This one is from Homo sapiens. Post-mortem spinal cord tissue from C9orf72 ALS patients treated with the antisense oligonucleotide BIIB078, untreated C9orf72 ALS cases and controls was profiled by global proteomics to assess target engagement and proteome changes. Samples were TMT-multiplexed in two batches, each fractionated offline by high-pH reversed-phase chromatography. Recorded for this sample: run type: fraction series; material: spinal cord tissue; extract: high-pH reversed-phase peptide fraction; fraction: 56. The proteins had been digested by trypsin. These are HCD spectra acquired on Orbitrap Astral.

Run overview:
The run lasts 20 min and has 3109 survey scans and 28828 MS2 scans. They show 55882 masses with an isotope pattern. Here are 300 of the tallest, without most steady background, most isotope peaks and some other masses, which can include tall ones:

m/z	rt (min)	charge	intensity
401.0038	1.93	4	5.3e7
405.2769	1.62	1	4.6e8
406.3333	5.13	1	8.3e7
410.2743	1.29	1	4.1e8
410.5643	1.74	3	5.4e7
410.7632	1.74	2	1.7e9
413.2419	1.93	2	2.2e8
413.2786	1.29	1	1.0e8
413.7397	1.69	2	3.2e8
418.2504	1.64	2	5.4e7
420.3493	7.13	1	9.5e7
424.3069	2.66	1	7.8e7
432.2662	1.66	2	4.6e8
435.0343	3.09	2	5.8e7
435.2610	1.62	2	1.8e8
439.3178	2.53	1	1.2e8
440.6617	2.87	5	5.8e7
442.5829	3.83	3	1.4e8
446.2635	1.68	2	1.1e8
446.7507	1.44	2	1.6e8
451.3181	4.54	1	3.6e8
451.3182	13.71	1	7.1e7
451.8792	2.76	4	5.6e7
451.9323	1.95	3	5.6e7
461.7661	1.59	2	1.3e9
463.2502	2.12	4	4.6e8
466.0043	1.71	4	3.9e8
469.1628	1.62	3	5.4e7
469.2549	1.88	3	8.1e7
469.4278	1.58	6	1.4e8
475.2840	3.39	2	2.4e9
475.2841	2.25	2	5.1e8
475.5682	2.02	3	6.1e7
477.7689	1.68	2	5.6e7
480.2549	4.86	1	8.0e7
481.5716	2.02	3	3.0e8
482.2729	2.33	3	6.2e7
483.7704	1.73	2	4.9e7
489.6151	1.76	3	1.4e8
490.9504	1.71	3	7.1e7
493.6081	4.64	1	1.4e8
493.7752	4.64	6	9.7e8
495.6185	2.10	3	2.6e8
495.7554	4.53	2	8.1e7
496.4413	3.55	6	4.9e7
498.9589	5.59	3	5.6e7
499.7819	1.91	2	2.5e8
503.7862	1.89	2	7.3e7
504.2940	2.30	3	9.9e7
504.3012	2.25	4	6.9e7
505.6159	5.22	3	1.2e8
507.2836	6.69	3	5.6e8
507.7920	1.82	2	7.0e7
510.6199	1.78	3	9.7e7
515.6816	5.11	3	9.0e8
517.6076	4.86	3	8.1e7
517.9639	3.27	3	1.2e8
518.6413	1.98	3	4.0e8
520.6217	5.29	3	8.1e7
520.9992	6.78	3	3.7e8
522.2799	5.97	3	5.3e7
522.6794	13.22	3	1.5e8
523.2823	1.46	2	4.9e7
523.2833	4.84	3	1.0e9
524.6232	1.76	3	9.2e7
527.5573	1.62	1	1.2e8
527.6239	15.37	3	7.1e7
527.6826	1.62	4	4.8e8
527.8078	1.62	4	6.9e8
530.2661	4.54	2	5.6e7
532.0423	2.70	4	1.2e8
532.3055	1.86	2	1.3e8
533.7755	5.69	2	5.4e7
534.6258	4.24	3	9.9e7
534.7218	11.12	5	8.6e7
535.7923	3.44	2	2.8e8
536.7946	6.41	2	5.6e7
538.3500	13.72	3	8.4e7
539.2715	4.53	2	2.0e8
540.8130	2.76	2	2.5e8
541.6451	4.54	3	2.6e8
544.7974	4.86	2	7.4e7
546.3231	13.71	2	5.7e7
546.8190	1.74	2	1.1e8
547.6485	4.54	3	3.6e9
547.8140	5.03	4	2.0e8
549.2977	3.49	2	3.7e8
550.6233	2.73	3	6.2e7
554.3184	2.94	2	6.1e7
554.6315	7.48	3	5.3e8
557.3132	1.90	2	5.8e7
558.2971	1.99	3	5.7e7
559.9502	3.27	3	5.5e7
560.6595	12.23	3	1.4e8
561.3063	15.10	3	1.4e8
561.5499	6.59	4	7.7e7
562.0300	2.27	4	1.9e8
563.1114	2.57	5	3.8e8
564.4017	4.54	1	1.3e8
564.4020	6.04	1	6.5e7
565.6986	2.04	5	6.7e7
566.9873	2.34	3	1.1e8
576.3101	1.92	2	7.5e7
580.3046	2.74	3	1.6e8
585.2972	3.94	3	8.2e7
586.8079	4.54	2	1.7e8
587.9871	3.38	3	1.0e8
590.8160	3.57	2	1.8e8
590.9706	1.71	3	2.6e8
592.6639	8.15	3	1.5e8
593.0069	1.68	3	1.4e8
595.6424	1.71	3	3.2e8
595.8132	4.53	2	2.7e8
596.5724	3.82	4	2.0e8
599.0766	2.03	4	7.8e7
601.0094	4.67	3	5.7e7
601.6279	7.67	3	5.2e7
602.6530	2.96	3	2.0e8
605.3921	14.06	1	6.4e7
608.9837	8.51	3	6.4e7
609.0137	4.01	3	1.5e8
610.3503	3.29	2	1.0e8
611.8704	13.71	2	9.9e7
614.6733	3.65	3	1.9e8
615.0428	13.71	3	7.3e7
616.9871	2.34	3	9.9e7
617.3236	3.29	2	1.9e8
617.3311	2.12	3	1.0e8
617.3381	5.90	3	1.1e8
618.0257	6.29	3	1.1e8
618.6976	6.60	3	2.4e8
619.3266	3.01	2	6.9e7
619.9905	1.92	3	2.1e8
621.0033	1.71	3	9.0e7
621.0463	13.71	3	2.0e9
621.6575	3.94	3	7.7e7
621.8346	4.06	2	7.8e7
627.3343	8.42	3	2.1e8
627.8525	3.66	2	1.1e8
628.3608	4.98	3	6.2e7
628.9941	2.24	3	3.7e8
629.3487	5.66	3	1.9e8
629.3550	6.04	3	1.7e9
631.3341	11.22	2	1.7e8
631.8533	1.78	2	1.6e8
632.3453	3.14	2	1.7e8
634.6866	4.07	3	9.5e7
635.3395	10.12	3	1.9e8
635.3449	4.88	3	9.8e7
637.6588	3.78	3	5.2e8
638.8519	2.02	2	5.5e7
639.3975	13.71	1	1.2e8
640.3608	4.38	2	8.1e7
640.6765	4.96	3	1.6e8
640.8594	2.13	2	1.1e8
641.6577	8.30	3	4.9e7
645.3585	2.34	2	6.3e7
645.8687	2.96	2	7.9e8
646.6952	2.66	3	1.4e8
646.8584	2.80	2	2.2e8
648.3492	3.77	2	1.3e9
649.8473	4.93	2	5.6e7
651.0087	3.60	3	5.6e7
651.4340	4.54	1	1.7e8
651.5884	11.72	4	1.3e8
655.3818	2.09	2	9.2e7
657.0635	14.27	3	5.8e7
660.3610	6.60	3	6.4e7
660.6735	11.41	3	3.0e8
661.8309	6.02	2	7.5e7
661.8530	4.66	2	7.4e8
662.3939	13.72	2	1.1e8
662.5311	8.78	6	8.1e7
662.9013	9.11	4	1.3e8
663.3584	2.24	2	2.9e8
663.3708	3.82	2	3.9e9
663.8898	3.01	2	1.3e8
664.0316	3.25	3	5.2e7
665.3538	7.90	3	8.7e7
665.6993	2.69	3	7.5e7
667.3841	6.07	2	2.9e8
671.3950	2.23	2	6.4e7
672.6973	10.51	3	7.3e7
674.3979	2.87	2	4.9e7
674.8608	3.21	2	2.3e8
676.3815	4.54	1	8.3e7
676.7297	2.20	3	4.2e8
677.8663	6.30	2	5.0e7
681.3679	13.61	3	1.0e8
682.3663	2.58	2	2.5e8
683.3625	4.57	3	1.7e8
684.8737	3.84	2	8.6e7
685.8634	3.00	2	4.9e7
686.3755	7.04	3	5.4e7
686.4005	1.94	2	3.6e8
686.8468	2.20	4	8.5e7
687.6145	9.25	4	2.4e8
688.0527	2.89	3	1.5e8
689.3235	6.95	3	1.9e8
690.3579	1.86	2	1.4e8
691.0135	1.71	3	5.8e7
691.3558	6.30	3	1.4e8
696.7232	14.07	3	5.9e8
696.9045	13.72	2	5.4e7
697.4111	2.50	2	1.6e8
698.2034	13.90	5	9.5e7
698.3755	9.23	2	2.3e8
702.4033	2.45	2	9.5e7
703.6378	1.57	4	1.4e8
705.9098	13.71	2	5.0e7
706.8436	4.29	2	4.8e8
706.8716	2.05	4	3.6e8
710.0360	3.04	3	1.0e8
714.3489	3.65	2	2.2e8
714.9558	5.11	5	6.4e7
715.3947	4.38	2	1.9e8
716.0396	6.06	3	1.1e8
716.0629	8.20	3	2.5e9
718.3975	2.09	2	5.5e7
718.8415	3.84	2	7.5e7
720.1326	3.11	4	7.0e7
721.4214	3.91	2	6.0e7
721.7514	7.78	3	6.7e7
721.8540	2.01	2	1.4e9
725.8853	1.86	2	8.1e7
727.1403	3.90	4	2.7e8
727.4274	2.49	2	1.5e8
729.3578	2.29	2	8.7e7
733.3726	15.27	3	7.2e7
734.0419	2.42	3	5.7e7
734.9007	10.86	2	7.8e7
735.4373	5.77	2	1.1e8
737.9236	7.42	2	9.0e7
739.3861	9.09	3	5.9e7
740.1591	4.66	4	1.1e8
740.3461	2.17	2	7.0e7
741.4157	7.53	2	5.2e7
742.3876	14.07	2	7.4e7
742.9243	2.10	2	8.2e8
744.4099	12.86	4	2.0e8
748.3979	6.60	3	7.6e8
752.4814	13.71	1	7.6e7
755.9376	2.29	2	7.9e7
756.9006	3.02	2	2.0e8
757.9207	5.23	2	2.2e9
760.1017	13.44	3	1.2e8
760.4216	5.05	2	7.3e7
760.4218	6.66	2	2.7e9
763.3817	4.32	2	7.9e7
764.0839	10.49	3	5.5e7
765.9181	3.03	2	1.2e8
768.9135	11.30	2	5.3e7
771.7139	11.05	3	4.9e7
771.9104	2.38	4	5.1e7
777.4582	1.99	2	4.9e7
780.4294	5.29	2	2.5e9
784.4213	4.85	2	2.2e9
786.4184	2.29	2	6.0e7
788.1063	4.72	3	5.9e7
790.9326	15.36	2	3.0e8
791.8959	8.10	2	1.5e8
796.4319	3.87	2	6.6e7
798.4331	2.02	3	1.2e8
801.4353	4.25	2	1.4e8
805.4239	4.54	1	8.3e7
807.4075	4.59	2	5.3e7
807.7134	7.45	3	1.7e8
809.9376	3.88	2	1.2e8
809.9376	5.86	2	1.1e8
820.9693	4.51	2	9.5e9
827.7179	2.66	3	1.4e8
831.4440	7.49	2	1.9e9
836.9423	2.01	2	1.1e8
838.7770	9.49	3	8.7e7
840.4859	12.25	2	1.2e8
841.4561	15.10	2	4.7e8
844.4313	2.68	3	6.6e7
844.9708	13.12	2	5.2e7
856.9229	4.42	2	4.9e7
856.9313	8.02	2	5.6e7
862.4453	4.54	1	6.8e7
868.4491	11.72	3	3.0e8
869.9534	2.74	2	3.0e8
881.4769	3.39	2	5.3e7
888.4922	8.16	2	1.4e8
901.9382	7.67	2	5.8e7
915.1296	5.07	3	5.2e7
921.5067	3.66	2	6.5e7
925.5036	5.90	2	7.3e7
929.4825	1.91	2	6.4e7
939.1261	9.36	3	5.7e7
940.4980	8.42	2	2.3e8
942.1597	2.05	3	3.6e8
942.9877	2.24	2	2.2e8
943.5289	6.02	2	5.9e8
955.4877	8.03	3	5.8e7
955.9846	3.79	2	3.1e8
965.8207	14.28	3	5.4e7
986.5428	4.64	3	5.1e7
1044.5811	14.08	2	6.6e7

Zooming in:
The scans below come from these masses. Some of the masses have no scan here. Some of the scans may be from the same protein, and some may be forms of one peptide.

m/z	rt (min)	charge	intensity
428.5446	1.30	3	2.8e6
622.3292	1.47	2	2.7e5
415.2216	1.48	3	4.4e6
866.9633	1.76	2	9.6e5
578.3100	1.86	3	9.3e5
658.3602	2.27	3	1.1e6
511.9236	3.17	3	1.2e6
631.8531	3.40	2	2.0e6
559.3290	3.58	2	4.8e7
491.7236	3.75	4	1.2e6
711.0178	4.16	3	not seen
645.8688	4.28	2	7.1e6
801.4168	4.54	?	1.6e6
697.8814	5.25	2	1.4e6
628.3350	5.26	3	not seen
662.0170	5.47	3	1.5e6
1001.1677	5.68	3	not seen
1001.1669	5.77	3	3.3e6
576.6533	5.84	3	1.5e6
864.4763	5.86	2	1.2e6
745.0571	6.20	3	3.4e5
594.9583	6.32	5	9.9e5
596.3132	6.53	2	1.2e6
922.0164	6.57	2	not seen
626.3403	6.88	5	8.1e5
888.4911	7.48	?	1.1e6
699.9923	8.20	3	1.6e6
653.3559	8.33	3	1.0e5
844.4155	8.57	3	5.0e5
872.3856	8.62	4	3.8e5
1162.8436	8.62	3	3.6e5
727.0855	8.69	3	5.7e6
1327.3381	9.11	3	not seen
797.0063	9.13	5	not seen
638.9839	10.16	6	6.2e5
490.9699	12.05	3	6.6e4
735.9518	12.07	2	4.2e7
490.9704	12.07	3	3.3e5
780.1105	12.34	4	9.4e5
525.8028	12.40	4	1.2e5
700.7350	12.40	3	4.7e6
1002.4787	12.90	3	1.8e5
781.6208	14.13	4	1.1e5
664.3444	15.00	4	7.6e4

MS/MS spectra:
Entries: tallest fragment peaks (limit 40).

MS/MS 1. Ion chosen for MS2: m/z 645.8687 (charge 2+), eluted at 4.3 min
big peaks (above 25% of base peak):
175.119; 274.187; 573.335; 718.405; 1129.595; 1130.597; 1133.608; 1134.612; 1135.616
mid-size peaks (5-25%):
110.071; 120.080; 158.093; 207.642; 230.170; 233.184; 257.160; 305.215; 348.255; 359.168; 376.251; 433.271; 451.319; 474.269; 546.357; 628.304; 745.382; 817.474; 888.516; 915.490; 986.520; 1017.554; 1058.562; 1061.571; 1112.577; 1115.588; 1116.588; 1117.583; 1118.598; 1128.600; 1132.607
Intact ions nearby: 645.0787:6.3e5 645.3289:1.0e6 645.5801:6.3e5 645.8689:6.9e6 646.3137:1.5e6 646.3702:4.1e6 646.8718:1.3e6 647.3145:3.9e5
Interpretation: (tmtpro)-AGLGDVAEVR
Match confidence: very high
Source protein: Glycogen phosphorylase, brain form (PYGB, P11216)
Fragment ions: y5 573.34 | y2 274.19 | y1 175.12 | b5 718.41 | b1 376.25 | b6 817.47 | y9 915.49 | b8 1017.55 | y2-NH3 257.16 | b2 433.27 | y1-NH3 158.09 | intact tag 305.22 | a1 348.26 | y7 745.38 | b3 546.36 | y4 474.27 | b7 888.52

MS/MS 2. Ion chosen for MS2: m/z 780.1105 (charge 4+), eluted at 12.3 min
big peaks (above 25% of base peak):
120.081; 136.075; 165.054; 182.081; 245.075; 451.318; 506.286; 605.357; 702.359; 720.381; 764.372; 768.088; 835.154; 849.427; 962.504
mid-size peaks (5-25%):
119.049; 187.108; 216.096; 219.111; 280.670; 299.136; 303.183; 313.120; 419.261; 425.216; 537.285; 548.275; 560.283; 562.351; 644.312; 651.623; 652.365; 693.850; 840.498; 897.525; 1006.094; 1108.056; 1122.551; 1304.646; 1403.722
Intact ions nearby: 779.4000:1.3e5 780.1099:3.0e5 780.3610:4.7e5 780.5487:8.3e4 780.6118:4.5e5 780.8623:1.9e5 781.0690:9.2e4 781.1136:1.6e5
Interpretation: (tmtpro)-NSVDELNNNVEAVSQTSSSSFQYMY
Match confidence: high
Source protein: Fibrinogen beta chain (FGB, P02675)
Fragment ions: imm(Y) 136.08 | b5 849.43 | b4 720.38 | b3 605.36 | b2 506.29 | imm(F) 120.08 | y1 182.08 | b6 962.50 | DE internal 245.08 | y2 313.12 | SV internal 187.11 | b10 1403.72 | b1 419.26 | b9 1304.65 | SQ internal 216.10

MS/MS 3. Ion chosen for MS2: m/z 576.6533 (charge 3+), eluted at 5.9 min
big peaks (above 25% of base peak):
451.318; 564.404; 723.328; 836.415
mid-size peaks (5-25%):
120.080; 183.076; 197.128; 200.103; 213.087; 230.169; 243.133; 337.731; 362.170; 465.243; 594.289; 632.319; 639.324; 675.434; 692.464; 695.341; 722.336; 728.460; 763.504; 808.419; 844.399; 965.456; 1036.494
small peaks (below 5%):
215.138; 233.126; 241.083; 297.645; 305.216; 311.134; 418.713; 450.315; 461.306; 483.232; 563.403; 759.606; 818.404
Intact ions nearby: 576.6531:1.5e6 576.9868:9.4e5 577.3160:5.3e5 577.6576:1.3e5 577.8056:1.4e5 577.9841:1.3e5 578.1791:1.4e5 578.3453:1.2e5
Interpretation: (tmtpro)-C(cam)EELEAQLK(tmtpro)
Match confidence: very high
Source protein: Coiled-coil domain-containing protein 92 (CCDC92, Q53HC0)
Fragment ions: b3 723.33 | y1 451.32 | b4 836.42 | y2 564.40 | b5 965.46 | b1 465.24 | b2 594.29 | EL internal 243.13 | y3-NH3 675.43 | y3 692.46 | AQ internal 200.10 | b6 1036.49 | y4 763.50 | a3 695.34 | a4 808.42 | EL-CO internal 215.14 | intact tag 305.22 | b4-H2O 818.40

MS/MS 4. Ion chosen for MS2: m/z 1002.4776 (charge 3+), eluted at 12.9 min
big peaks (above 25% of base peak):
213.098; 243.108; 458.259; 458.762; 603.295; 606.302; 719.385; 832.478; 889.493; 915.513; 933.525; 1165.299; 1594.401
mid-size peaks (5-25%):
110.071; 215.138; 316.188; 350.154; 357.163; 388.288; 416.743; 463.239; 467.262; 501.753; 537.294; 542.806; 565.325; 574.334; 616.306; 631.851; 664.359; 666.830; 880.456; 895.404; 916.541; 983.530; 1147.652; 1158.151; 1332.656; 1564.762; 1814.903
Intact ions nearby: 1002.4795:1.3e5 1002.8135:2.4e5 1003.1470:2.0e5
Interpretation: (tmtpro)-EGDIITLTNQIDENWYEGM(ox)LHGH
Match confidence: high
Source protein: Endophilin-A1 (SH3GL2, Q99962)
Fragment ions: b4 719.39 | b6 933.53 | y6-CH4SO 603.30 | b3 606.30 | b5 832.48 | b6-H2O 915.51 | y2 213.10 | y4 463.24 | imm(H) 110.07 | b8 1147.65 | y3 350.15 | y8-CH4SO 895.40 | TLT internal 316.19

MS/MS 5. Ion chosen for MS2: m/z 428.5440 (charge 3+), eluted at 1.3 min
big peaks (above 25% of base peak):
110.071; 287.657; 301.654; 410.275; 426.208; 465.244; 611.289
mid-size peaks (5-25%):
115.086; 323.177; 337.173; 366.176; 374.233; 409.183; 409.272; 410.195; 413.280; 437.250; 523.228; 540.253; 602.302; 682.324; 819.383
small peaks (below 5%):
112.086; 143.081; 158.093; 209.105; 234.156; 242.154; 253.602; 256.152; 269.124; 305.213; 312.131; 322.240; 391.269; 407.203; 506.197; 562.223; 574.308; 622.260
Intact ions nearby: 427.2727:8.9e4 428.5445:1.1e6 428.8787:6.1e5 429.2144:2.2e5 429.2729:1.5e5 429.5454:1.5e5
Interpretation: (tmtpro)-C(cam)HAANPN(-nh3)GR
Match confidence: moderate
Source protein: Fibrinogen beta chain (FGB, P02675), if the peptide is right
Fragment ions: b2++ 301.65 | imm(H) 110.07 | b1 465.24 | y6 611.29 | y4 426.21 | y4-NH3 409.18 | y5 540.25 | y7 682.32 | b3++ 337.17 | y5-NH3 523.23 | a1 437.25 | y8 819.38 | y8++ 410.20 | b2 602.30 | AA-CO internal 115.09 | y3-NH3 312.13 | imm(R-NH3) 112.09 | a2 574.31 | AA internal 143.08 | y1-NH3 158.09 | intact tag 305.21

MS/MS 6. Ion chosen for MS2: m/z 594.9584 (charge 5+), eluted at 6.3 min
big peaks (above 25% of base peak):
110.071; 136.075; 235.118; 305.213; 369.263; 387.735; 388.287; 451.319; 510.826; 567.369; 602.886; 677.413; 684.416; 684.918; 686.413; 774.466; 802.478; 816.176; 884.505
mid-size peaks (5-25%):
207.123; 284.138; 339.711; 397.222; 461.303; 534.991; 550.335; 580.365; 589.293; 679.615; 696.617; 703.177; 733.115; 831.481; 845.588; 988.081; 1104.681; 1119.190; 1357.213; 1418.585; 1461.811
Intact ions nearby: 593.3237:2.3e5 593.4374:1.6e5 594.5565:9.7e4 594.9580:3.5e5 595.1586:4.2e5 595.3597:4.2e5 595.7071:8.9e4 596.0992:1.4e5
Interpretation: (tmtpro)-K(tmtpro)PWLAYPHYK(tmtpro)PPEK(tmtpro)
Match confidence: very high
Source protein: Prenylcysteine oxidase 1 (PCYOX1, Q9UHG3)
Fragment ions: b5++ 602.89 | b6++ iso1 684.92 | imm(Y) 136.08 | y4 774.47 | b6++ 684.42 | b4++ 567.37 | intact tag 305.21 | b3++ 510.83 | y3 677.41 | y8++ 802.48 | y4++ 387.74 | imm(H) 110.07 | PH internal 235.12 | y1 451.32 | b1++ 369.26 | PH-CO internal 207.12 | PW internal 284.14 | b10+++ 733.12 | PWL internal 397.22 | y2 580.37

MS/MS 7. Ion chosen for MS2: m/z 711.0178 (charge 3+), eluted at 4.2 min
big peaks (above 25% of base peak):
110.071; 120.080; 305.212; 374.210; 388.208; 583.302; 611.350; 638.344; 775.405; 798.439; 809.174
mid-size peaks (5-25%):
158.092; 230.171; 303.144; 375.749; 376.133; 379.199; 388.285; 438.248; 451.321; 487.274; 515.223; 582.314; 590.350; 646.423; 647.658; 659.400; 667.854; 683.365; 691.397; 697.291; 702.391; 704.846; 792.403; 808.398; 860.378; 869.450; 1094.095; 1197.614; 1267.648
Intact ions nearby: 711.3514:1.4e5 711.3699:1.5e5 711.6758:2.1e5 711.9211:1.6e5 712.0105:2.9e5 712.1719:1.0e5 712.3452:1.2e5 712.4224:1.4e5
Interpretation: (tmtpro)-FADHVVC(cam)EEEC(cam)K(tmtpro)
Match confidence: very high
Source protein: Potassium channel subfamily T member 1 (KCNT1, Q5JUK3)
Fragment ions: b3 638.34 | b4++ 388.21 | imm(H) 110.07 | b4 775.41 | intact tag 305.21 | y2 611.35 | imm(F) 120.08 | y1 451.32 | b6++ 487.27 | b4-H2O++ 379.20 | y4 869.45

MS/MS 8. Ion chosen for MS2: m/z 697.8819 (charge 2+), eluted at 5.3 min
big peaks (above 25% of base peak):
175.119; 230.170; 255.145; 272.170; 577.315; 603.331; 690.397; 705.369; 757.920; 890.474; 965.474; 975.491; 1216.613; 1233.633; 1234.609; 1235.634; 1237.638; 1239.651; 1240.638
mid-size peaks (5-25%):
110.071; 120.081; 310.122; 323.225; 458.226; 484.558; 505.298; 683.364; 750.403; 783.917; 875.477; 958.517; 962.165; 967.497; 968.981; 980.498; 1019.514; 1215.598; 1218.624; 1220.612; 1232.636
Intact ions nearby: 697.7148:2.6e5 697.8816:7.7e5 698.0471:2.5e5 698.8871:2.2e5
Interpretation: (tmtpro)-AEAELGTFPR
Match confidence: very high
Source protein: Biogenesis of lysosome-related organelles complex 1 subunit 4 (BLOC1S4, Q9NUP1)
Fragment ions: y2-NH3 255.15 | b4 705.37 | y2 272.17 | y8 890.47 | y1 175.12 | y6 690.40 | y5 577.32 | b7-H2O 958.52 | b6 875.48 | imm(F) 120.08 | b2 505.30 | y9 1019.51

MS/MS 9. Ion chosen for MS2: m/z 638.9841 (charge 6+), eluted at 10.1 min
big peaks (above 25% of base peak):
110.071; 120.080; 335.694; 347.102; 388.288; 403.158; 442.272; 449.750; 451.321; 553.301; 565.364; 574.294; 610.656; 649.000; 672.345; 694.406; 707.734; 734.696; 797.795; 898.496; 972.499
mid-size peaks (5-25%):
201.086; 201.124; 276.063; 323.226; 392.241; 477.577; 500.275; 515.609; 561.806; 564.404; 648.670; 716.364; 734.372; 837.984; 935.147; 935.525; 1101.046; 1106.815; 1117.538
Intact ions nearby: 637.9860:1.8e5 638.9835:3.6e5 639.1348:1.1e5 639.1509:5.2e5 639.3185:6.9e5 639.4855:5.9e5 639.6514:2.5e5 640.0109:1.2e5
Interpretation: (tmtpro)-HIDIDPNNAHILDGNAADLQAEC(cam)DAFENK(tmtpro)
Match confidence: very high
Source protein: Glucosamine-6-phosphate deaminase 2 (GNPDA2, Q8TDQ7)
Fragment ions: imm(F) 120.08 | y2 565.36 | b15++ 972.50 | b5++ 449.75 | y1 451.32 | b16+++ 672.35 | b3++ 335.69 | b1 442.27 | y3 694.41 | b12+++ 553.30 | b5 898.50 | imm(H) 110.07 | C(cam)DA internal 347.10 | b14+++ 610.66 | b18++ 1101.05 | b18+++ 734.37 | b15+++ 648.67 | C(cam)D internal 276.06 | AE internal 201.09 | b4++ 392.24 | b11+++ 515.61 | b10++ 716.36

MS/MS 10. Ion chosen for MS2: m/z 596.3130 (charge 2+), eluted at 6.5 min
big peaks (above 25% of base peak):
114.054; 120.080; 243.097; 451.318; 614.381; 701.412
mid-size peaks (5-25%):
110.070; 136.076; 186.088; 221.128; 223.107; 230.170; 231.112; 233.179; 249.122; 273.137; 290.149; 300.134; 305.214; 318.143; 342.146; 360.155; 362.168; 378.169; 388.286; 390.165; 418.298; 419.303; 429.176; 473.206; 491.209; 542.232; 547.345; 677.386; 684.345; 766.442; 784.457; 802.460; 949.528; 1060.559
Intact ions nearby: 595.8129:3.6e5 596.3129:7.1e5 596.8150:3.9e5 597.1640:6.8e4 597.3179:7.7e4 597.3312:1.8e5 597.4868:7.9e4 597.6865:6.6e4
Interpretation: (ac)-AEFTSYK(tmtpro)
Match confidence: very high
Source protein: Leucine zipper protein 1 (LUZP1, Q86V48)
Fragment ions: imm(F) 120.08 | y1 451.32 | b2 243.10 | y3 701.41 | b1 114.05 | y2 614.38 | y4 802.46 | b3 390.17 | FT-H2O internal 231.11 | intact tag 305.21 | a3 362.17 | b4 491.21 | FT internal 249.12 | imm(Y) 136.08 | y5 949.53 | y6-H2O 1060.56 | FT-CO internal 221.13 | b4-H2O 473.21

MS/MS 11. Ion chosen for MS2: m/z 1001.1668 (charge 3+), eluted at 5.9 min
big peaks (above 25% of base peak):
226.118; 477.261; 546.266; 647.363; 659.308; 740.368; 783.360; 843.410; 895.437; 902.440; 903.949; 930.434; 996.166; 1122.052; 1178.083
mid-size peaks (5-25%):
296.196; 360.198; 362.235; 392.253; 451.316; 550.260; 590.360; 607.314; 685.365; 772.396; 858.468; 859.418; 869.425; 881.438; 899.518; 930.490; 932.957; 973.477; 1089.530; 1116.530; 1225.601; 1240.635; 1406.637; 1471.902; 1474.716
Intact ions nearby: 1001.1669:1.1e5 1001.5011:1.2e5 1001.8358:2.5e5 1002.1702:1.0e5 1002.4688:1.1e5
Interpretation: (tmtpro)-GDIGP(ox)P(ox)GPQGPP(ox)GPQGPNGLSIP(ox)GEQGR
Match confidence: very low
Source protein: Collagen alpha-1(XII) chain (COL12A1, Q99715), if the peptide is right
Fragment ions: y6 659.31 | b2 477.26 | y18++ 895.44 | b4 647.36 | y5 546.27 | y24++ 1178.08 | y12 1240.64 | y3 360.20 | P(ox)GPQGP internal 550.26 | y7 772.40 | b7 930.49 | y8 859.42 | b1 362.24

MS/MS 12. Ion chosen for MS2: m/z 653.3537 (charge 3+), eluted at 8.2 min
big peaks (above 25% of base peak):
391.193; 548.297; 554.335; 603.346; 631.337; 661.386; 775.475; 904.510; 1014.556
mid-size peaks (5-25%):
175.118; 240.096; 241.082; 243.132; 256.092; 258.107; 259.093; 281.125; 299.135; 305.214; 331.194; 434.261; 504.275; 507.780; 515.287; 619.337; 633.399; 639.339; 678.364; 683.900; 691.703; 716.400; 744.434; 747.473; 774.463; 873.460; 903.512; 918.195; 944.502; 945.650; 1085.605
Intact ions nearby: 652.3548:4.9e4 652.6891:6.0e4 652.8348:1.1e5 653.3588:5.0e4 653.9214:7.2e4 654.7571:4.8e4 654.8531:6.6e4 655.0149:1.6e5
Interpretation: (tmtpro)-GPGDLEAPSNLVISER
Match confidence: very high
Source protein: Collagen alpha-1(XII) chain (COL12A1, Q99715)
Fragment ions: b4 631.34 | y9 1014.56 | y3 391.19 | y5 603.35 | PSN internal 299.14 | y1 175.12 | b6 873.46 | intact tag 305.21 | y10 1085.61 | y9++ 507.78 | y4 504.28 | b5 744.43 | b7 944.50 | PSN-H2O internal 281.13

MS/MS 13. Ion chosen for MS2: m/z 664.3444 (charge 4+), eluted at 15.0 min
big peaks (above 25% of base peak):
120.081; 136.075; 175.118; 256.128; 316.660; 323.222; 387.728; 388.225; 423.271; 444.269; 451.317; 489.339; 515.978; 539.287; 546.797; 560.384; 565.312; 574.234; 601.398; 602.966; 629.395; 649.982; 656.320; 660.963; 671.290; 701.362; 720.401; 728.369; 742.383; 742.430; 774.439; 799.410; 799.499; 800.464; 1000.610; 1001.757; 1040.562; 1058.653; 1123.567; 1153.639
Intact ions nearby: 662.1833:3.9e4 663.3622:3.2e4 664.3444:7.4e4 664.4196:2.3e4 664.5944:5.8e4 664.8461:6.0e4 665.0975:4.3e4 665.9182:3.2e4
Interpretation: (tmtpro)-LAAC(cam)FLDSM(ox)ATLGLAAYGYGIR
Match confidence: high
Source protein: Glycogen phosphorylase, brain form (PYGB, P11216) (or a close relative)
Fragment ions: b4 720.40 | imm(F) 120.08 | imm(Y) 136.08 | y1 175.12 | y11 1153.64 | y7 799.41 | b3 560.38 | y5 565.31 | b2 489.34 | y10 1040.56 | y6 728.37

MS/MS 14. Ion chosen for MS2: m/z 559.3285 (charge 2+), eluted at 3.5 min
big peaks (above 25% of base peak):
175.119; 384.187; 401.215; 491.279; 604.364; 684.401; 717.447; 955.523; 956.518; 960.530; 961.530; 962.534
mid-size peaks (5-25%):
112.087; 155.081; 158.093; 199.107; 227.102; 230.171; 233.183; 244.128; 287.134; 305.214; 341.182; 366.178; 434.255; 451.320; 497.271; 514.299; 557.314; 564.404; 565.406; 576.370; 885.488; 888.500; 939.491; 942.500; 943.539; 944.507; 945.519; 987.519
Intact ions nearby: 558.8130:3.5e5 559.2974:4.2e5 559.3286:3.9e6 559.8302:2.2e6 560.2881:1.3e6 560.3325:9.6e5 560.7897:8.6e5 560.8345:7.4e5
Interpretation: (tmtpro)-EGILPER
Match confidence: very high
Source protein: Alpha-endosulfine (ENSA, O43768)
Fragment ions: y1 175.12 | y6 684.40 | y3-NH3 384.19 | b4 717.45 | b3 604.36 | b2 491.28 | y3 401.22 | a3 576.37 | PE internal 227.10 | b6 943.54 | b1 434.26 | imm(R-NH3) 112.09 | PE-CO internal 199.11 | y4-NH3 497.27 | y1-NH3 158.09 | intact tag 305.21 | y2-NH3 287.13 | y4 514.30

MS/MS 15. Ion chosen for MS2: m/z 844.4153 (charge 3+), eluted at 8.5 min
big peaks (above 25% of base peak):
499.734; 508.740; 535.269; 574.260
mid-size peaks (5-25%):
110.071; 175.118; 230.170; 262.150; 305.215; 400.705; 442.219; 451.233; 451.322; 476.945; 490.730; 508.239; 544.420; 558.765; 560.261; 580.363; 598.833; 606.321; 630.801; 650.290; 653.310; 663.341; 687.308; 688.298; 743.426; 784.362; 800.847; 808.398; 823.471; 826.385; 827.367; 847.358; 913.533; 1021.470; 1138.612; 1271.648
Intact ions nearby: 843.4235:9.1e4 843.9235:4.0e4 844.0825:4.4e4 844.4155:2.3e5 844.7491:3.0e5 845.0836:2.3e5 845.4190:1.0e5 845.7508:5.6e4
Interpretation: (tmtpro)-WN(deam)GHTDMIDQDGLYEK(tmtpro)
Match confidence: very high
Source protein: Prenylcysteine oxidase 1 (PCYOX1, Q9UHG3)
Fragment ions: b6++ 508.74 | b6-H2O++ 499.73 | b7++ 574.26 | y2 580.36 | y1 451.32 | y3 743.43 | b4++ 400.71 | b3 663.34 | imm(H) 110.07 | intact tag 305.22 | b2 606.32 | b5++ 451.23 | y7-H2O 1138.61 | b5-H2O++ 442.22 | y5 913.53 | y8 1271.65 | b8++ 630.80 | b11-H2O++ 800.85

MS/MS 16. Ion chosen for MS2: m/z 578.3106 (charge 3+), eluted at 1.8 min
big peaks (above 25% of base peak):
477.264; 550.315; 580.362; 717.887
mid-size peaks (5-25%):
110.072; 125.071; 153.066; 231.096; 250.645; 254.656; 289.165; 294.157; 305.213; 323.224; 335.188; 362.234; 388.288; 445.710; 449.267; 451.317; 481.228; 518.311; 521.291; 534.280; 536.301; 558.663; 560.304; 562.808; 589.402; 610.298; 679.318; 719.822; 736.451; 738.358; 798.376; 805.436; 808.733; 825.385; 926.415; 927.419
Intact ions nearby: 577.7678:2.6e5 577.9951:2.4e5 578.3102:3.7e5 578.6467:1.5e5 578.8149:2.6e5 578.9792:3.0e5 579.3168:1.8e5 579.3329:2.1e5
Interpretation: (tmtpro)-GSSSDSTAGVK(tmtpro)E
Match confidence: very high
Source protein: Actin-histidine N-methyltransferase (SETD3, Q86TU7)
Fragment ions: y2 580.36 | b5 738.36 | y4 736.45 | intact tag 305.21 | b3 536.30 | b6 825.39 | b1 362.23 | b2 449.27

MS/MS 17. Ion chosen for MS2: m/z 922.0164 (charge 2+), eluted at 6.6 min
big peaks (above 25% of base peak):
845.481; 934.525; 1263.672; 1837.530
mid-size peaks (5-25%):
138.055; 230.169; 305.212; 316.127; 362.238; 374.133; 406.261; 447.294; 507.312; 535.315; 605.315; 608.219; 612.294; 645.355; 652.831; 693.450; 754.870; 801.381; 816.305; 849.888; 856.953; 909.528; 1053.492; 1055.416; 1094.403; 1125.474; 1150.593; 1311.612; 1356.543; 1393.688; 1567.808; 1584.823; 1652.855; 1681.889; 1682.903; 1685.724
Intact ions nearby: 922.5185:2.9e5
Interpretation: (tmtpro)-TEQSLASELEK(tmtpro)
Match confidence: high
Source protein: Leucine zipper protein 1 (LUZP1, Q86V48)
Fragment ions: b9 1263.67 | b5-H2O 845.48 | b6 934.53 | b1 406.26 | a2 507.31 | b3-H2O 645.36 | y3 693.45 | b8 1150.59 | y5 909.53

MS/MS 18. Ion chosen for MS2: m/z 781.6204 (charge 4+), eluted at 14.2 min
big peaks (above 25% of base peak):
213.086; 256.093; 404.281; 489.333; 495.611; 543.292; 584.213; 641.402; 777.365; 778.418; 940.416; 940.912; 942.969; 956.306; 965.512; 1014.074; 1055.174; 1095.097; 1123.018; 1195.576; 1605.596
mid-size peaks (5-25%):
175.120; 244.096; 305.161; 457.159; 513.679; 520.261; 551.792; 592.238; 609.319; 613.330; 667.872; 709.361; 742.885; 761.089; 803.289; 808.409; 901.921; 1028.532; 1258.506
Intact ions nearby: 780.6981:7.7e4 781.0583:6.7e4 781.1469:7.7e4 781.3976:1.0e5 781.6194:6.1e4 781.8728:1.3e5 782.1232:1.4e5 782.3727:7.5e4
Interpretation: (tmtpro)-VPDEDASLIPPEMDNEC(cam)VAQTWFR
Match confidence: low
Source protein: Ral GTPase-activating protein subunit beta (RALGAPB, Q86X10), if the peptide is right
Fragment ions: b1 404.28 | y15++ iso1 940.91 | p-NH3++++ 777.37 | y15++ 940.42 | y4++ 305.16 | y6 808.41 | y1 175.12 | y4 609.32 | PDED internal 457.16

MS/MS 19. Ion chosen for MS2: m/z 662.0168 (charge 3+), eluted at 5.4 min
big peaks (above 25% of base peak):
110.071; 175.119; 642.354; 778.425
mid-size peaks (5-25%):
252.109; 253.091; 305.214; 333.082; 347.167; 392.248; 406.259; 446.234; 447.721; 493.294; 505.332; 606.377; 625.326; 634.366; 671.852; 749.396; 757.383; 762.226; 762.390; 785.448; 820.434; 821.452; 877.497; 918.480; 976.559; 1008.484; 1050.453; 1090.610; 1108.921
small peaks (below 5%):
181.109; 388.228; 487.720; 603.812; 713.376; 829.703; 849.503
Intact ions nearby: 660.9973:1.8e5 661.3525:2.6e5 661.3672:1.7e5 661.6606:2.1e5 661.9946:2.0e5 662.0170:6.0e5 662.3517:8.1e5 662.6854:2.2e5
Interpretation: (tmtpro)-TSIGDVVNHDPVVGDR
Match confidence: very high
Source protein: Glycogen phosphorylase, brain form (PYGB, P11216)
Fragment ions: y6 642.35 | b5 778.43 | y1 175.12 | imm(H) 110.07 | y7 757.38 | b6 877.50 | b2 493.29 | y4 446.23 | y9 1008.48 | y8++ 447.72 | b8 1090.61 | NH internal 252.11 | b7 976.56 | b3 606.38 | HD internal 253.09 | b10++ 671.85 | intact tag 305.21 | b1 406.26 | y6-NH3 625.33 | y3 347.17 | a6 849.50 | y11++ 603.81

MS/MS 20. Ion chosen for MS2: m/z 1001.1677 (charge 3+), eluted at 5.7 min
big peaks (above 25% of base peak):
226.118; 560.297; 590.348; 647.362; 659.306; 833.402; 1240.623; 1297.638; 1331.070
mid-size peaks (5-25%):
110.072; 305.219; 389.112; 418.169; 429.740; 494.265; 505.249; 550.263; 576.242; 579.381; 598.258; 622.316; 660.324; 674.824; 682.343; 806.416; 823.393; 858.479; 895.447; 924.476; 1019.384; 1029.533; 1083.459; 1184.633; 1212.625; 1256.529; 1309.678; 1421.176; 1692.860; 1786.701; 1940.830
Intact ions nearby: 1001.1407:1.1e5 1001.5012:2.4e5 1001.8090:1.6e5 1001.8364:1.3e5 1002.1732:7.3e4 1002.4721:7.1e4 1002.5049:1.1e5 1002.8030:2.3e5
Interpretation: (tmtpro)-GDIGP(ox)P(ox)GPQGPP(ox)GPQGPNGLSIP(ox)GEQGR
Match confidence: very low
Other candidates: (tmtpro)-GDIGPP(ox)GP(ox)QGPP(ox)GPQGPNGLSIP(ox)GEQGR (very low)
The fragments leave the site open.
Source protein: Collagen alpha-1(XII) chain (COL12A1, Q99715), if the peptide is right
Fragment ions (first sequence): y6 659.31 | b3 590.35 | b4 647.36 | y13 1297.64 | y12 1240.62 | y17 1692.86 | P(ox)GPQGP internal 550.26 | b10 1212.63 | b11 1309.68 | y18++ 895.45 | y10 1029.53

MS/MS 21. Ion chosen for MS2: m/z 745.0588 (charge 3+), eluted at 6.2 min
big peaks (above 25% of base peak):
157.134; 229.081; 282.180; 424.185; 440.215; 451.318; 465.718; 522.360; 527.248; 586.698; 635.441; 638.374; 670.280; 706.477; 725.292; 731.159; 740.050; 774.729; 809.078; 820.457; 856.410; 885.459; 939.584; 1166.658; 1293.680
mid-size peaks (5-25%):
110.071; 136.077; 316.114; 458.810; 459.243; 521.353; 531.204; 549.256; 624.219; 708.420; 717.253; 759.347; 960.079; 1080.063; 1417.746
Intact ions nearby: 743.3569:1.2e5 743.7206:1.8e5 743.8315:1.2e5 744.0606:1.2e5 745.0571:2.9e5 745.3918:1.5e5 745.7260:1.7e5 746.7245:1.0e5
Interpretation: no reliable match

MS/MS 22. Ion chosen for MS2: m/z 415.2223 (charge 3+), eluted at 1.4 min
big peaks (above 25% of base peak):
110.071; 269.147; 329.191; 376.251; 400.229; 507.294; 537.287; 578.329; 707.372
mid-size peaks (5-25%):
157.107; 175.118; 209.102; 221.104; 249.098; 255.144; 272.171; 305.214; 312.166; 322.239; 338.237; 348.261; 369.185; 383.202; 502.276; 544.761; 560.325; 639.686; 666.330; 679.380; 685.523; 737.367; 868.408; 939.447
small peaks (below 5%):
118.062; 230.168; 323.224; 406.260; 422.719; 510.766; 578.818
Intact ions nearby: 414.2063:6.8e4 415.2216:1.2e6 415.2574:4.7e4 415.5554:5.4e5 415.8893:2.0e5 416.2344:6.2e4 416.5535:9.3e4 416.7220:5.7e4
Interpretation: (tmtpro)-AMAEHAGPR
Match confidence: very high
Source protein: Maestro heat-like repeat-containing protein family member 1 (MROH1, Q8NDA8)
Fragment ions: imm(H) 110.07 | y4 400.23 | b1 376.25 | b3 578.33 | b4 707.37 | y3 329.19 | y5 537.29 | y5++ 269.15 | b2 507.29 | y7 737.37 | a4 679.38 | y1 175.12 | y8 868.41 | intact tag 305.21 | y6 666.33 | y3-NH3 312.17 | y2 272.17 | y7++ 369.19 | HA internal 209.10 | a1 348.26 | y2-NH3 255.14 | b3-H2O 560.33 | y4-NH3 383.20 | y1-H2O 157.11 | b5++ 422.72

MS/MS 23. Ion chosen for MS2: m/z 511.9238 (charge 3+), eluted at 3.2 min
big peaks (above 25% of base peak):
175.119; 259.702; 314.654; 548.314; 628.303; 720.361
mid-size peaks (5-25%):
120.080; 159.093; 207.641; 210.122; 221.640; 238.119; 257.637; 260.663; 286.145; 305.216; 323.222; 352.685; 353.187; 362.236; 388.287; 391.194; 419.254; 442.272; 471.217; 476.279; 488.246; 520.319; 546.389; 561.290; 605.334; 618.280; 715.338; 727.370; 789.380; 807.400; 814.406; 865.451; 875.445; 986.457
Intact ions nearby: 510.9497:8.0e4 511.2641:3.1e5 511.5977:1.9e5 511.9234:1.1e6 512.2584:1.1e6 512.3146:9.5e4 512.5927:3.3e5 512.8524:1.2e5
Interpretation: (tmtpro)-GWGDSVGT(-h2o)PSER
Match confidence: high
Source protein: Lysophosphatidylserine lipase ABHD12 (ABHD12, Q8N2K0)
Fragment ions: y6 628.30 | b4 720.36 | y6++ 314.65 | y1 175.12 | b2 548.31 | b1 362.24 | b3 605.33 | imm(W) 159.09 | y8 814.41 | b5 807.40 | b5-H2O 789.38 | y7 727.37 | GT(-h2o)P internal 238.12 | y3 391.19 | a2 520.32 | intact tag 305.22 | y4-NH3 471.22 | y10 986.46 | y5++ 286.15 | y4 488.25

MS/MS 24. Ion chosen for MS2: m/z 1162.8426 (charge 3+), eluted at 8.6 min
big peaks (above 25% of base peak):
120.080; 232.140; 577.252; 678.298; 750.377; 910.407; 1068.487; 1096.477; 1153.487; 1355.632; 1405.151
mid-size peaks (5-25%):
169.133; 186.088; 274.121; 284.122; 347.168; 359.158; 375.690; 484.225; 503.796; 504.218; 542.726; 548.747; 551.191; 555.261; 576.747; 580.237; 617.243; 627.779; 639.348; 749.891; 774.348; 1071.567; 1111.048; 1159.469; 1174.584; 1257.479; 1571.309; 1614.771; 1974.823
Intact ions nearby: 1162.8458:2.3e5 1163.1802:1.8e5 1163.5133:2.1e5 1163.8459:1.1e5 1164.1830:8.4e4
Interpretation: (tmtpro)-EGC(cam)VC(cam)DAGFVLSGDTC(cam)VPVGQC(cam)GC(cam)LHDGR
Match confidence: high
Source protein: IgGFc-binding protein (FCGBP, Q9Y6R7)
Fragment ions: imm(F) 120.08 | b8 1153.49 | b4 750.38 | y2 232.14 | b5 910.41 | b7 1096.48 | y12++ 678.30 | y10 1159.47 | y3 347.17 | y9-H2O++ 542.73 | y18 1974.82 | y10++ 580.24 | y4 484.23

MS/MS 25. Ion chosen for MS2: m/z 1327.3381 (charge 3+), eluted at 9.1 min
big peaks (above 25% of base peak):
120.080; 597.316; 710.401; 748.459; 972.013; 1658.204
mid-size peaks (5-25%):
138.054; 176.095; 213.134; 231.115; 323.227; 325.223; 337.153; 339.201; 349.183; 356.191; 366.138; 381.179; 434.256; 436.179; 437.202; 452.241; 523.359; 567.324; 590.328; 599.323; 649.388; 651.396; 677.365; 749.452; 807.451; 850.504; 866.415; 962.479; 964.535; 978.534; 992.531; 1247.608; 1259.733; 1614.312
Interpretation: (tmtpro)-EYIPGQPPLSQSSDSSPTRN(deam)SEPAGLETPEAK(tmtpro) with an M+1 precursor
Match confidence: moderate
Other candidates: (tmtpro)-EYIPGQPPLSQ(deam)SSDSSPTRNSEPAGLETPEAK(tmtpro) with an M+1 precursor (very low)
Source protein: Bifunctional glutamate/proline--tRNA ligase (EPRS1, P07814)
Fragment ions (first sequence): y4 748.46 | b3 710.40 | b2 597.32 | b4 807.45 | b6 992.53 | a6 964.54 | PGQPPL internal 590.33 | y3 651.40 | b1 434.26 | PAGL internal 339.20 | y6 978.53

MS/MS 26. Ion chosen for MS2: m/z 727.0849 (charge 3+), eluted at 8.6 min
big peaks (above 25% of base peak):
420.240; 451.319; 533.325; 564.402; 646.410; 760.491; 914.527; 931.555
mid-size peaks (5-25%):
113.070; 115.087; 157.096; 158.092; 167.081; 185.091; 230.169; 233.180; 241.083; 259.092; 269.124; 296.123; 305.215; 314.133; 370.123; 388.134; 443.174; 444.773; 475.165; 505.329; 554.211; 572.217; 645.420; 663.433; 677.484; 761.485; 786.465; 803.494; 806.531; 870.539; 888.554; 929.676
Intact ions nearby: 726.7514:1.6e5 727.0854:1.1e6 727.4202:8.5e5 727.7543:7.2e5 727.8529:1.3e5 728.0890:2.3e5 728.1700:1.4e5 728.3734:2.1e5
Interpretation: (tmtpro)-DIIR(cit)QPSEEEIIK(tmtpro)
Match confidence: high
Source protein: Astrocytic phosphoprotein PEA-15 (PEA15, Q15121)
Fragment ions: y1 451.32 | y2 564.40 | b3 646.41 | b2 533.33 | b1 420.24 | b5-NH3 914.53 | b5 931.56 | PSEEE internal 572.22 | y3 677.48 | b4-NH3 786.47 | b4 803.49 | PSE internal 314.13 | y4 806.53 | PS-H2O internal 167.08 | EEE internal 388.13 | PSEE internal 443.17 | PSE-H2O internal 296.12 | EE internal 259.09 | intact tag 305.22 | PS internal 185.09 | EE-H2O internal 241.08 | PS-CO internal 157.10 | a2 505.33 | SEEE internal 475.17 | EEE-H2O internal 370.12

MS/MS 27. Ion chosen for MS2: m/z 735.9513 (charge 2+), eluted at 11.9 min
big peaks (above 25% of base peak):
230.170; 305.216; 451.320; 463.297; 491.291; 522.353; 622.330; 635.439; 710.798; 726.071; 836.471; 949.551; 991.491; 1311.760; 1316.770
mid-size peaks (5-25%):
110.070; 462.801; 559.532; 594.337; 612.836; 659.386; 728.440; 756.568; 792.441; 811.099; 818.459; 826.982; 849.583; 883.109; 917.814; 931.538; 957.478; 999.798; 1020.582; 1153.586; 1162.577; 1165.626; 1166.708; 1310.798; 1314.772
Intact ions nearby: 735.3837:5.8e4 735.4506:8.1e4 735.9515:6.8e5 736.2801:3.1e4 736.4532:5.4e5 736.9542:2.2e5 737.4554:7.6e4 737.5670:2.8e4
Interpretation: (tmtpro)-WMLTLAK(tmtpro)
Match confidence: high
Source protein: 2',3'-cyclic-nucleotide 3'-phosphodiesterase (CNP, P09543)
Fragment ions: b1 491.29 | b5 949.55 | y1 451.32 | a1 463.30 | intact tag 305.22 | y2 522.35 | b4 836.47 | y3 635.44 | b2 622.33 | b5-H2O 931.54 | b4-H2O 818.46 | a2 594.34 | y5 849.58 | b6 1020.58

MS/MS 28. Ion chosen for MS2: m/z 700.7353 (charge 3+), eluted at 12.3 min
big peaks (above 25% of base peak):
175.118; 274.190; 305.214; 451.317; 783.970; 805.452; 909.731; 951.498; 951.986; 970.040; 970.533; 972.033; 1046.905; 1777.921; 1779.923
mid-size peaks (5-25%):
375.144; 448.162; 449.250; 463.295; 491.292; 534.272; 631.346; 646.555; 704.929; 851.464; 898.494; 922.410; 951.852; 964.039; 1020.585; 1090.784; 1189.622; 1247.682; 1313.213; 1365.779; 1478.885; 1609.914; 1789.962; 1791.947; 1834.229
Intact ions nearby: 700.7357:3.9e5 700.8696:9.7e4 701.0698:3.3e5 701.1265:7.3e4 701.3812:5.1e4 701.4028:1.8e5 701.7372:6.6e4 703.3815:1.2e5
Relative to scan 27, the neutral mass is about 629.30 Da heavier. The peaks in common include scan 27's b1 and b6. Shifted by that mass: that scan's y5 to 1478.89 (y10 here).
Interpretation: (tmtpro)-WMLTLAK(tmtpro)NMEVR
Match confidence: very high
Source protein: 2',3'-cyclic-nucleotide 3'-phosphodiesterase (CNP, P09543)
Fragment ions: y1 175.12 | y2 274.19 | y11++ 805.45 | b8++ 783.97 | intact tag 305.21 | b1 491.29 | y9 1365.78 | y11 1609.91 | a1 463.30 | b6 1020.59 | y4 534.27 | y10 1478.89

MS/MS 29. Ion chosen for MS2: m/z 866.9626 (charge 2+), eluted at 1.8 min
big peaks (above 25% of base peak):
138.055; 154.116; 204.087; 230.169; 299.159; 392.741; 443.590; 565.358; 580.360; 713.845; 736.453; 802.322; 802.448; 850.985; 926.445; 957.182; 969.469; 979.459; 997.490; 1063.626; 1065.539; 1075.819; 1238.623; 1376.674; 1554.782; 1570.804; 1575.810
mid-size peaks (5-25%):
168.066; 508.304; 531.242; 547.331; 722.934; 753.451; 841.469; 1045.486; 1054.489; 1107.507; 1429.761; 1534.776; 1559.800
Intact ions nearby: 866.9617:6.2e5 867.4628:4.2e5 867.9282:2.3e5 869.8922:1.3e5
Interpretation: (tmtpro)-GSSSDSTAGVK(tmtpro)E
Match confidence: high
Source protein: Actin-histidine N-methyltransferase (SETD3, Q86TU7)
Fragment ions: b8-H2O 979.46 | y2 580.36 | b7 926.45 | b8 997.49 | y4 736.45 | b9 1054.49 | a3 508.30

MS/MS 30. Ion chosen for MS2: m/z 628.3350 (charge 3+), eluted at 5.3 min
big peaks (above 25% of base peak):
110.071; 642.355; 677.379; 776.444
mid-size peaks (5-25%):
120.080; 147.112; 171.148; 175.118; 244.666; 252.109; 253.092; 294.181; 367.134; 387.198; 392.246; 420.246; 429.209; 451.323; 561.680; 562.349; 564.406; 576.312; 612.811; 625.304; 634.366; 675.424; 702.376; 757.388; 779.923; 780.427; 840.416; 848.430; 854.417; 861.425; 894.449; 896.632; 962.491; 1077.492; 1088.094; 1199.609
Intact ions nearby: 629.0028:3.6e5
Relative to scan 19, this peptide measures about 101.05 Da lighter. The peaks in common include that scan's y1, y6 and y7. Shifted by that mass: that scan's b2 to 392.25 (b1 here), b5 to 677.38 (b4 here), b6 to 776.44 (b5 here).
Interpretation: (tmtpro)-SIGDVVNHDPVVGDR
Match confidence: very high
Source protein: Glycogen phosphorylase, brain form (PYGB, P11216)
Fragment ions: y6 642.36 | b4 677.38 | imm(H) 110.07 | b5 776.44 | y1 175.12 | NHD internal 367.13 | HD internal 253.09 | b9-NH3++ 612.81 | y4-NH3 429.21 | NH internal 252.11 | b3 562.35 | y7 757.39 | y8 894.45 | b1 392.25

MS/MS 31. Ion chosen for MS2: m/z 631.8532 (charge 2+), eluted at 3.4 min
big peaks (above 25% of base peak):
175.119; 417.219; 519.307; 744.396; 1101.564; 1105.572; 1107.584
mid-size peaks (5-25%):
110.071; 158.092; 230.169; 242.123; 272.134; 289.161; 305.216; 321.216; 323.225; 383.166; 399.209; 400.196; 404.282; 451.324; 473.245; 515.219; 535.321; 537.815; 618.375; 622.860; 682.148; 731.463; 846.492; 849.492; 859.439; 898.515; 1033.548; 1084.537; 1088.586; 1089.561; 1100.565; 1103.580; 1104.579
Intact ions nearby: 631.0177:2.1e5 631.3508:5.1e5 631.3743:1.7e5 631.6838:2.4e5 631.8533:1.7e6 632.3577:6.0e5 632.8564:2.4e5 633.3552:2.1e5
Interpretation: (tmtpro)-VVDLDNQR
Match confidence: moderate
Other candidates: (tmtpro)-VDVLDNQR (very low)
Two adjacent residues could be the other way round.
Source protein: Myosin-11 (MYH11, P35749), if the peptide is right
Fragment ions (first sequence): y3 417.22 | y1 175.12 | b5 846.49 | b3 618.38 | b4 731.46 | y3-NH3 400.20 | y4-NH3 515.22 | b1 404.28 | intact tag 305.22 | y3-H2O 399.21 | y1-NH3 158.09 | p-H2O++ 622.86 | y7 859.44 | b7 1088.59

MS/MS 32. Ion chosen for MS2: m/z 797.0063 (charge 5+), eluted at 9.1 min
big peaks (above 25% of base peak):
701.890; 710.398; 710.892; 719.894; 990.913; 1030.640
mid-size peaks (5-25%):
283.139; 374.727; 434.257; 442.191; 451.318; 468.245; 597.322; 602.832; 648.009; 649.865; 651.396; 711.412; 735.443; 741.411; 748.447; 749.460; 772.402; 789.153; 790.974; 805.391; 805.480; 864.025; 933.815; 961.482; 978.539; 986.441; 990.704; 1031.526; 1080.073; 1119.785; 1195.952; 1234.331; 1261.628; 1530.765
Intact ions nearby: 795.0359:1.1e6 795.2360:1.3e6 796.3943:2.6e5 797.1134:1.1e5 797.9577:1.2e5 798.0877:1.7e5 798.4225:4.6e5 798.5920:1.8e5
Interpretation: (tmtpro)-EYIPGQPPLSQSSDSSPTRN(deam)SEPAGLETPEAK(tmtpro) with an M+2 precursor
Match confidence: low
Other candidates: (tmtpro)-EYIPGQPPLSQ(deam)SSDSSPTRNSEPAGLETPEAK(tmtpro) with an M+2 precursor (very low); (tmtpro)-EYIPGQ(deam)PPLSQSSDSSPTRNSEPAGLETPEAK(tmtpro) with an M+2 precursor (very low)
Source protein: Bifunctional glutamate/proline--tRNA ligase (EPRS1, P07814), if the peptide is right
Fragment ions (first sequence): b3 710.40 | PGQ internal 283.14 | b2 597.32 | b1 434.26 | y4++ 374.73 | y10-H2O++ 649.87 | y6 978.54 | PAGLE internal 468.25 | y4 748.45 | y1 451.32 | y3 651.40

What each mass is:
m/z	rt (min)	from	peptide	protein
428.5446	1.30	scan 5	(tmtpro)-C(cam)HAANPN(-nh3)GR (uncertain)	FGB, if the peptide is right
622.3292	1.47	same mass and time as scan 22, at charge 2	(tmtpro)-AMAEHAGPR	MROH1
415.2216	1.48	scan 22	(tmtpro)-AMAEHAGPR	MROH1
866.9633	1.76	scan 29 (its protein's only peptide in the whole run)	(tmtpro)-GSSSDSTAGVK(tmtpro)E	SETD3 (rests on one peptide)
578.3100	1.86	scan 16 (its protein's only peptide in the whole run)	(tmtpro)-GSSSDSTAGVK(tmtpro)E	SETD3 (rests on one peptide)
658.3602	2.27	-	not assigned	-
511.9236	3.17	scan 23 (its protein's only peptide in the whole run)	(tmtpro)-GWGDSVGT(-h2o)PSER	ABHD12 (rests on one peptide)
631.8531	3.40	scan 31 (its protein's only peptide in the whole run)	(tmtpro)-VVDLDNQR (uncertain)	MYH11, if the peptide is right (rests on one peptide)
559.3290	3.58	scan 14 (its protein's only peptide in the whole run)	(tmtpro)-EGILPER	ENSA (rests on one peptide)
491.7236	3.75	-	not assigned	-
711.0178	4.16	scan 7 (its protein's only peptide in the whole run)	(tmtpro)-FADHVVC(cam)EEEC(cam)K(tmtpro)	KCNT1 (rests on one peptide)
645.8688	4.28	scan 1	(tmtpro)-AGLGDVAEVR	PYGB
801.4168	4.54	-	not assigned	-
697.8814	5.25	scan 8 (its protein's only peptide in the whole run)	(tmtpro)-AEAELGTFPR	BLOC1S4 (rests on one peptide)
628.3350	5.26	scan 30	(tmtpro)-SIGDVVNHDPVVGDR	PYGB
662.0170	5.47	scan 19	(tmtpro)-TSIGDVVNHDPVVGDR	PYGB
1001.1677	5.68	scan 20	(tmtpro)-GDIGP(ox)P(ox)GPQGPP(ox)GPQGPNGLSIP(ox)GEQGR (only a guess)	COL12A1, if the peptide is right
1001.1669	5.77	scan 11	(tmtpro)-GDIGP(ox)P(ox)GPQGPP(ox)GPQGPNGLSIP(ox)GEQGR (only a guess)	COL12A1, if the peptide is right
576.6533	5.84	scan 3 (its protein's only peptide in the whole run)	(tmtpro)-C(cam)EELEAQLK(tmtpro)	CCDC92 (rests on one peptide)
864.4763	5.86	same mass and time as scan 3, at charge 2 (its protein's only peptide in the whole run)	(tmtpro)-C(cam)EELEAQLK(tmtpro)	CCDC92 (rests on one peptide)
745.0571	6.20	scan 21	not assigned	-
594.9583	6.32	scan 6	(tmtpro)-K(tmtpro)PWLAYPHYK(tmtpro)PPEK(tmtpro)	PCYOX1
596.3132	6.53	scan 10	(ac)-AEFTSYK(tmtpro)	LUZP1
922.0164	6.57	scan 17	(tmtpro)-TEQSLASELEK(tmtpro)	LUZP1
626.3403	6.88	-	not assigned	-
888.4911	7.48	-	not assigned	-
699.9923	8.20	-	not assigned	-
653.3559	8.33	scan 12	(tmtpro)-GPGDLEAPSNLVISER	COL12A1
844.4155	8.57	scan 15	(tmtpro)-WN(deam)GHTDMIDQDGLYEK(tmtpro)	PCYOX1
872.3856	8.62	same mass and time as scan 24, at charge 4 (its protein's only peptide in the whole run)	(tmtpro)-EGC(cam)VC(cam)DAGFVLSGDTC(cam)VPVGQC(cam)GC(cam)LHDGR	FCGBP (rests on one peptide)
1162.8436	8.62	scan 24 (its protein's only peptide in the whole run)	(tmtpro)-EGC(cam)VC(cam)DAGFVLSGDTC(cam)VPVGQC(cam)GC(cam)LHDGR	FCGBP (rests on one peptide)
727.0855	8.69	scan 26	(tmtpro)-DIIR(cit)QPSEEEIIK(tmtpro)	PEA15
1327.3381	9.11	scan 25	(tmtpro)-EYIPGQPPLSQSSDSSPTRN(deam)SEPAGLETPEAK(tmtpro) with an M+1 precursor (uncertain)	EPRS1
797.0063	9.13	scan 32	(tmtpro)-EYIPGQPPLSQSSDSSPTRN(deam)SEPAGLETPEAK(tmtpro) with an M+2 precursor (only a guess)	EPRS1, if the peptide is right
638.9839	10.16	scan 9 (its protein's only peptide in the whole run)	(tmtpro)-HIDIDPNNAHILDGNAADLQAEC(cam)DAFENK(tmtpro)	GNPDA2 (rests on one peptide)
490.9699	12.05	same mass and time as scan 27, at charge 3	(tmtpro)-WMLTLAK(tmtpro)	CNP
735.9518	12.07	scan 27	(tmtpro)-WMLTLAK(tmtpro)	CNP
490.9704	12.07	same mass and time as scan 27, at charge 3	(tmtpro)-WMLTLAK(tmtpro)	CNP
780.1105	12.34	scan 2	(tmtpro)-NSVDELNNNVEAVSQTSSSSFQYMY	FGB
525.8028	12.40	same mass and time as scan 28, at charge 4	(tmtpro)-WMLTLAK(tmtpro)NMEVR	CNP
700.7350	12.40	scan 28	(tmtpro)-WMLTLAK(tmtpro)NMEVR	CNP
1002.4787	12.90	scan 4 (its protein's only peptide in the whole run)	(tmtpro)-EGDIITLTNQIDENWYEGM(ox)LHGH	SH3GL2 (rests on one peptide)
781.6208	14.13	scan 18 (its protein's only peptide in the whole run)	(tmtpro)-VPDEDASLIPPEMDNEC(cam)VAQTWFR (uncertain)	RALGAPB, if the peptide is right (rests on one peptide)
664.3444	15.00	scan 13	(tmtpro)-LAAC(cam)FLDSM(ox)ATLGLAAYGYGIR	PYGB (or a close relative)

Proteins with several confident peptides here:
- Scans 1, 13, 19 and 30: 4 peptides of Glycogen phosphorylase, brain form (PYGB, P11216). These scans cover residues 20-29, 140-161 and 625-640 of its 843 residues. 1 of the peptides could also come from a close relative.
- Scans 6 and 15: 2 peptides of Prenylcysteine oxidase 1 (PCYOX1, Q9UHG3). These scans cover residues 431-444 and 485-500 of its 505 residues.
- Scans 10 and 17: 2 peptides of Leucine zipper protein 1 (LUZP1, Q86V48). These scans cover residues 2-8 and 175-185 of its 1076 residues.
- Scans 27 and 28: 2 peptides of 2',3'-cyclic-nucleotide 3'-phosphodiesterase (CNP, P09543). These scans cover residues 380-391 of its 421 residues.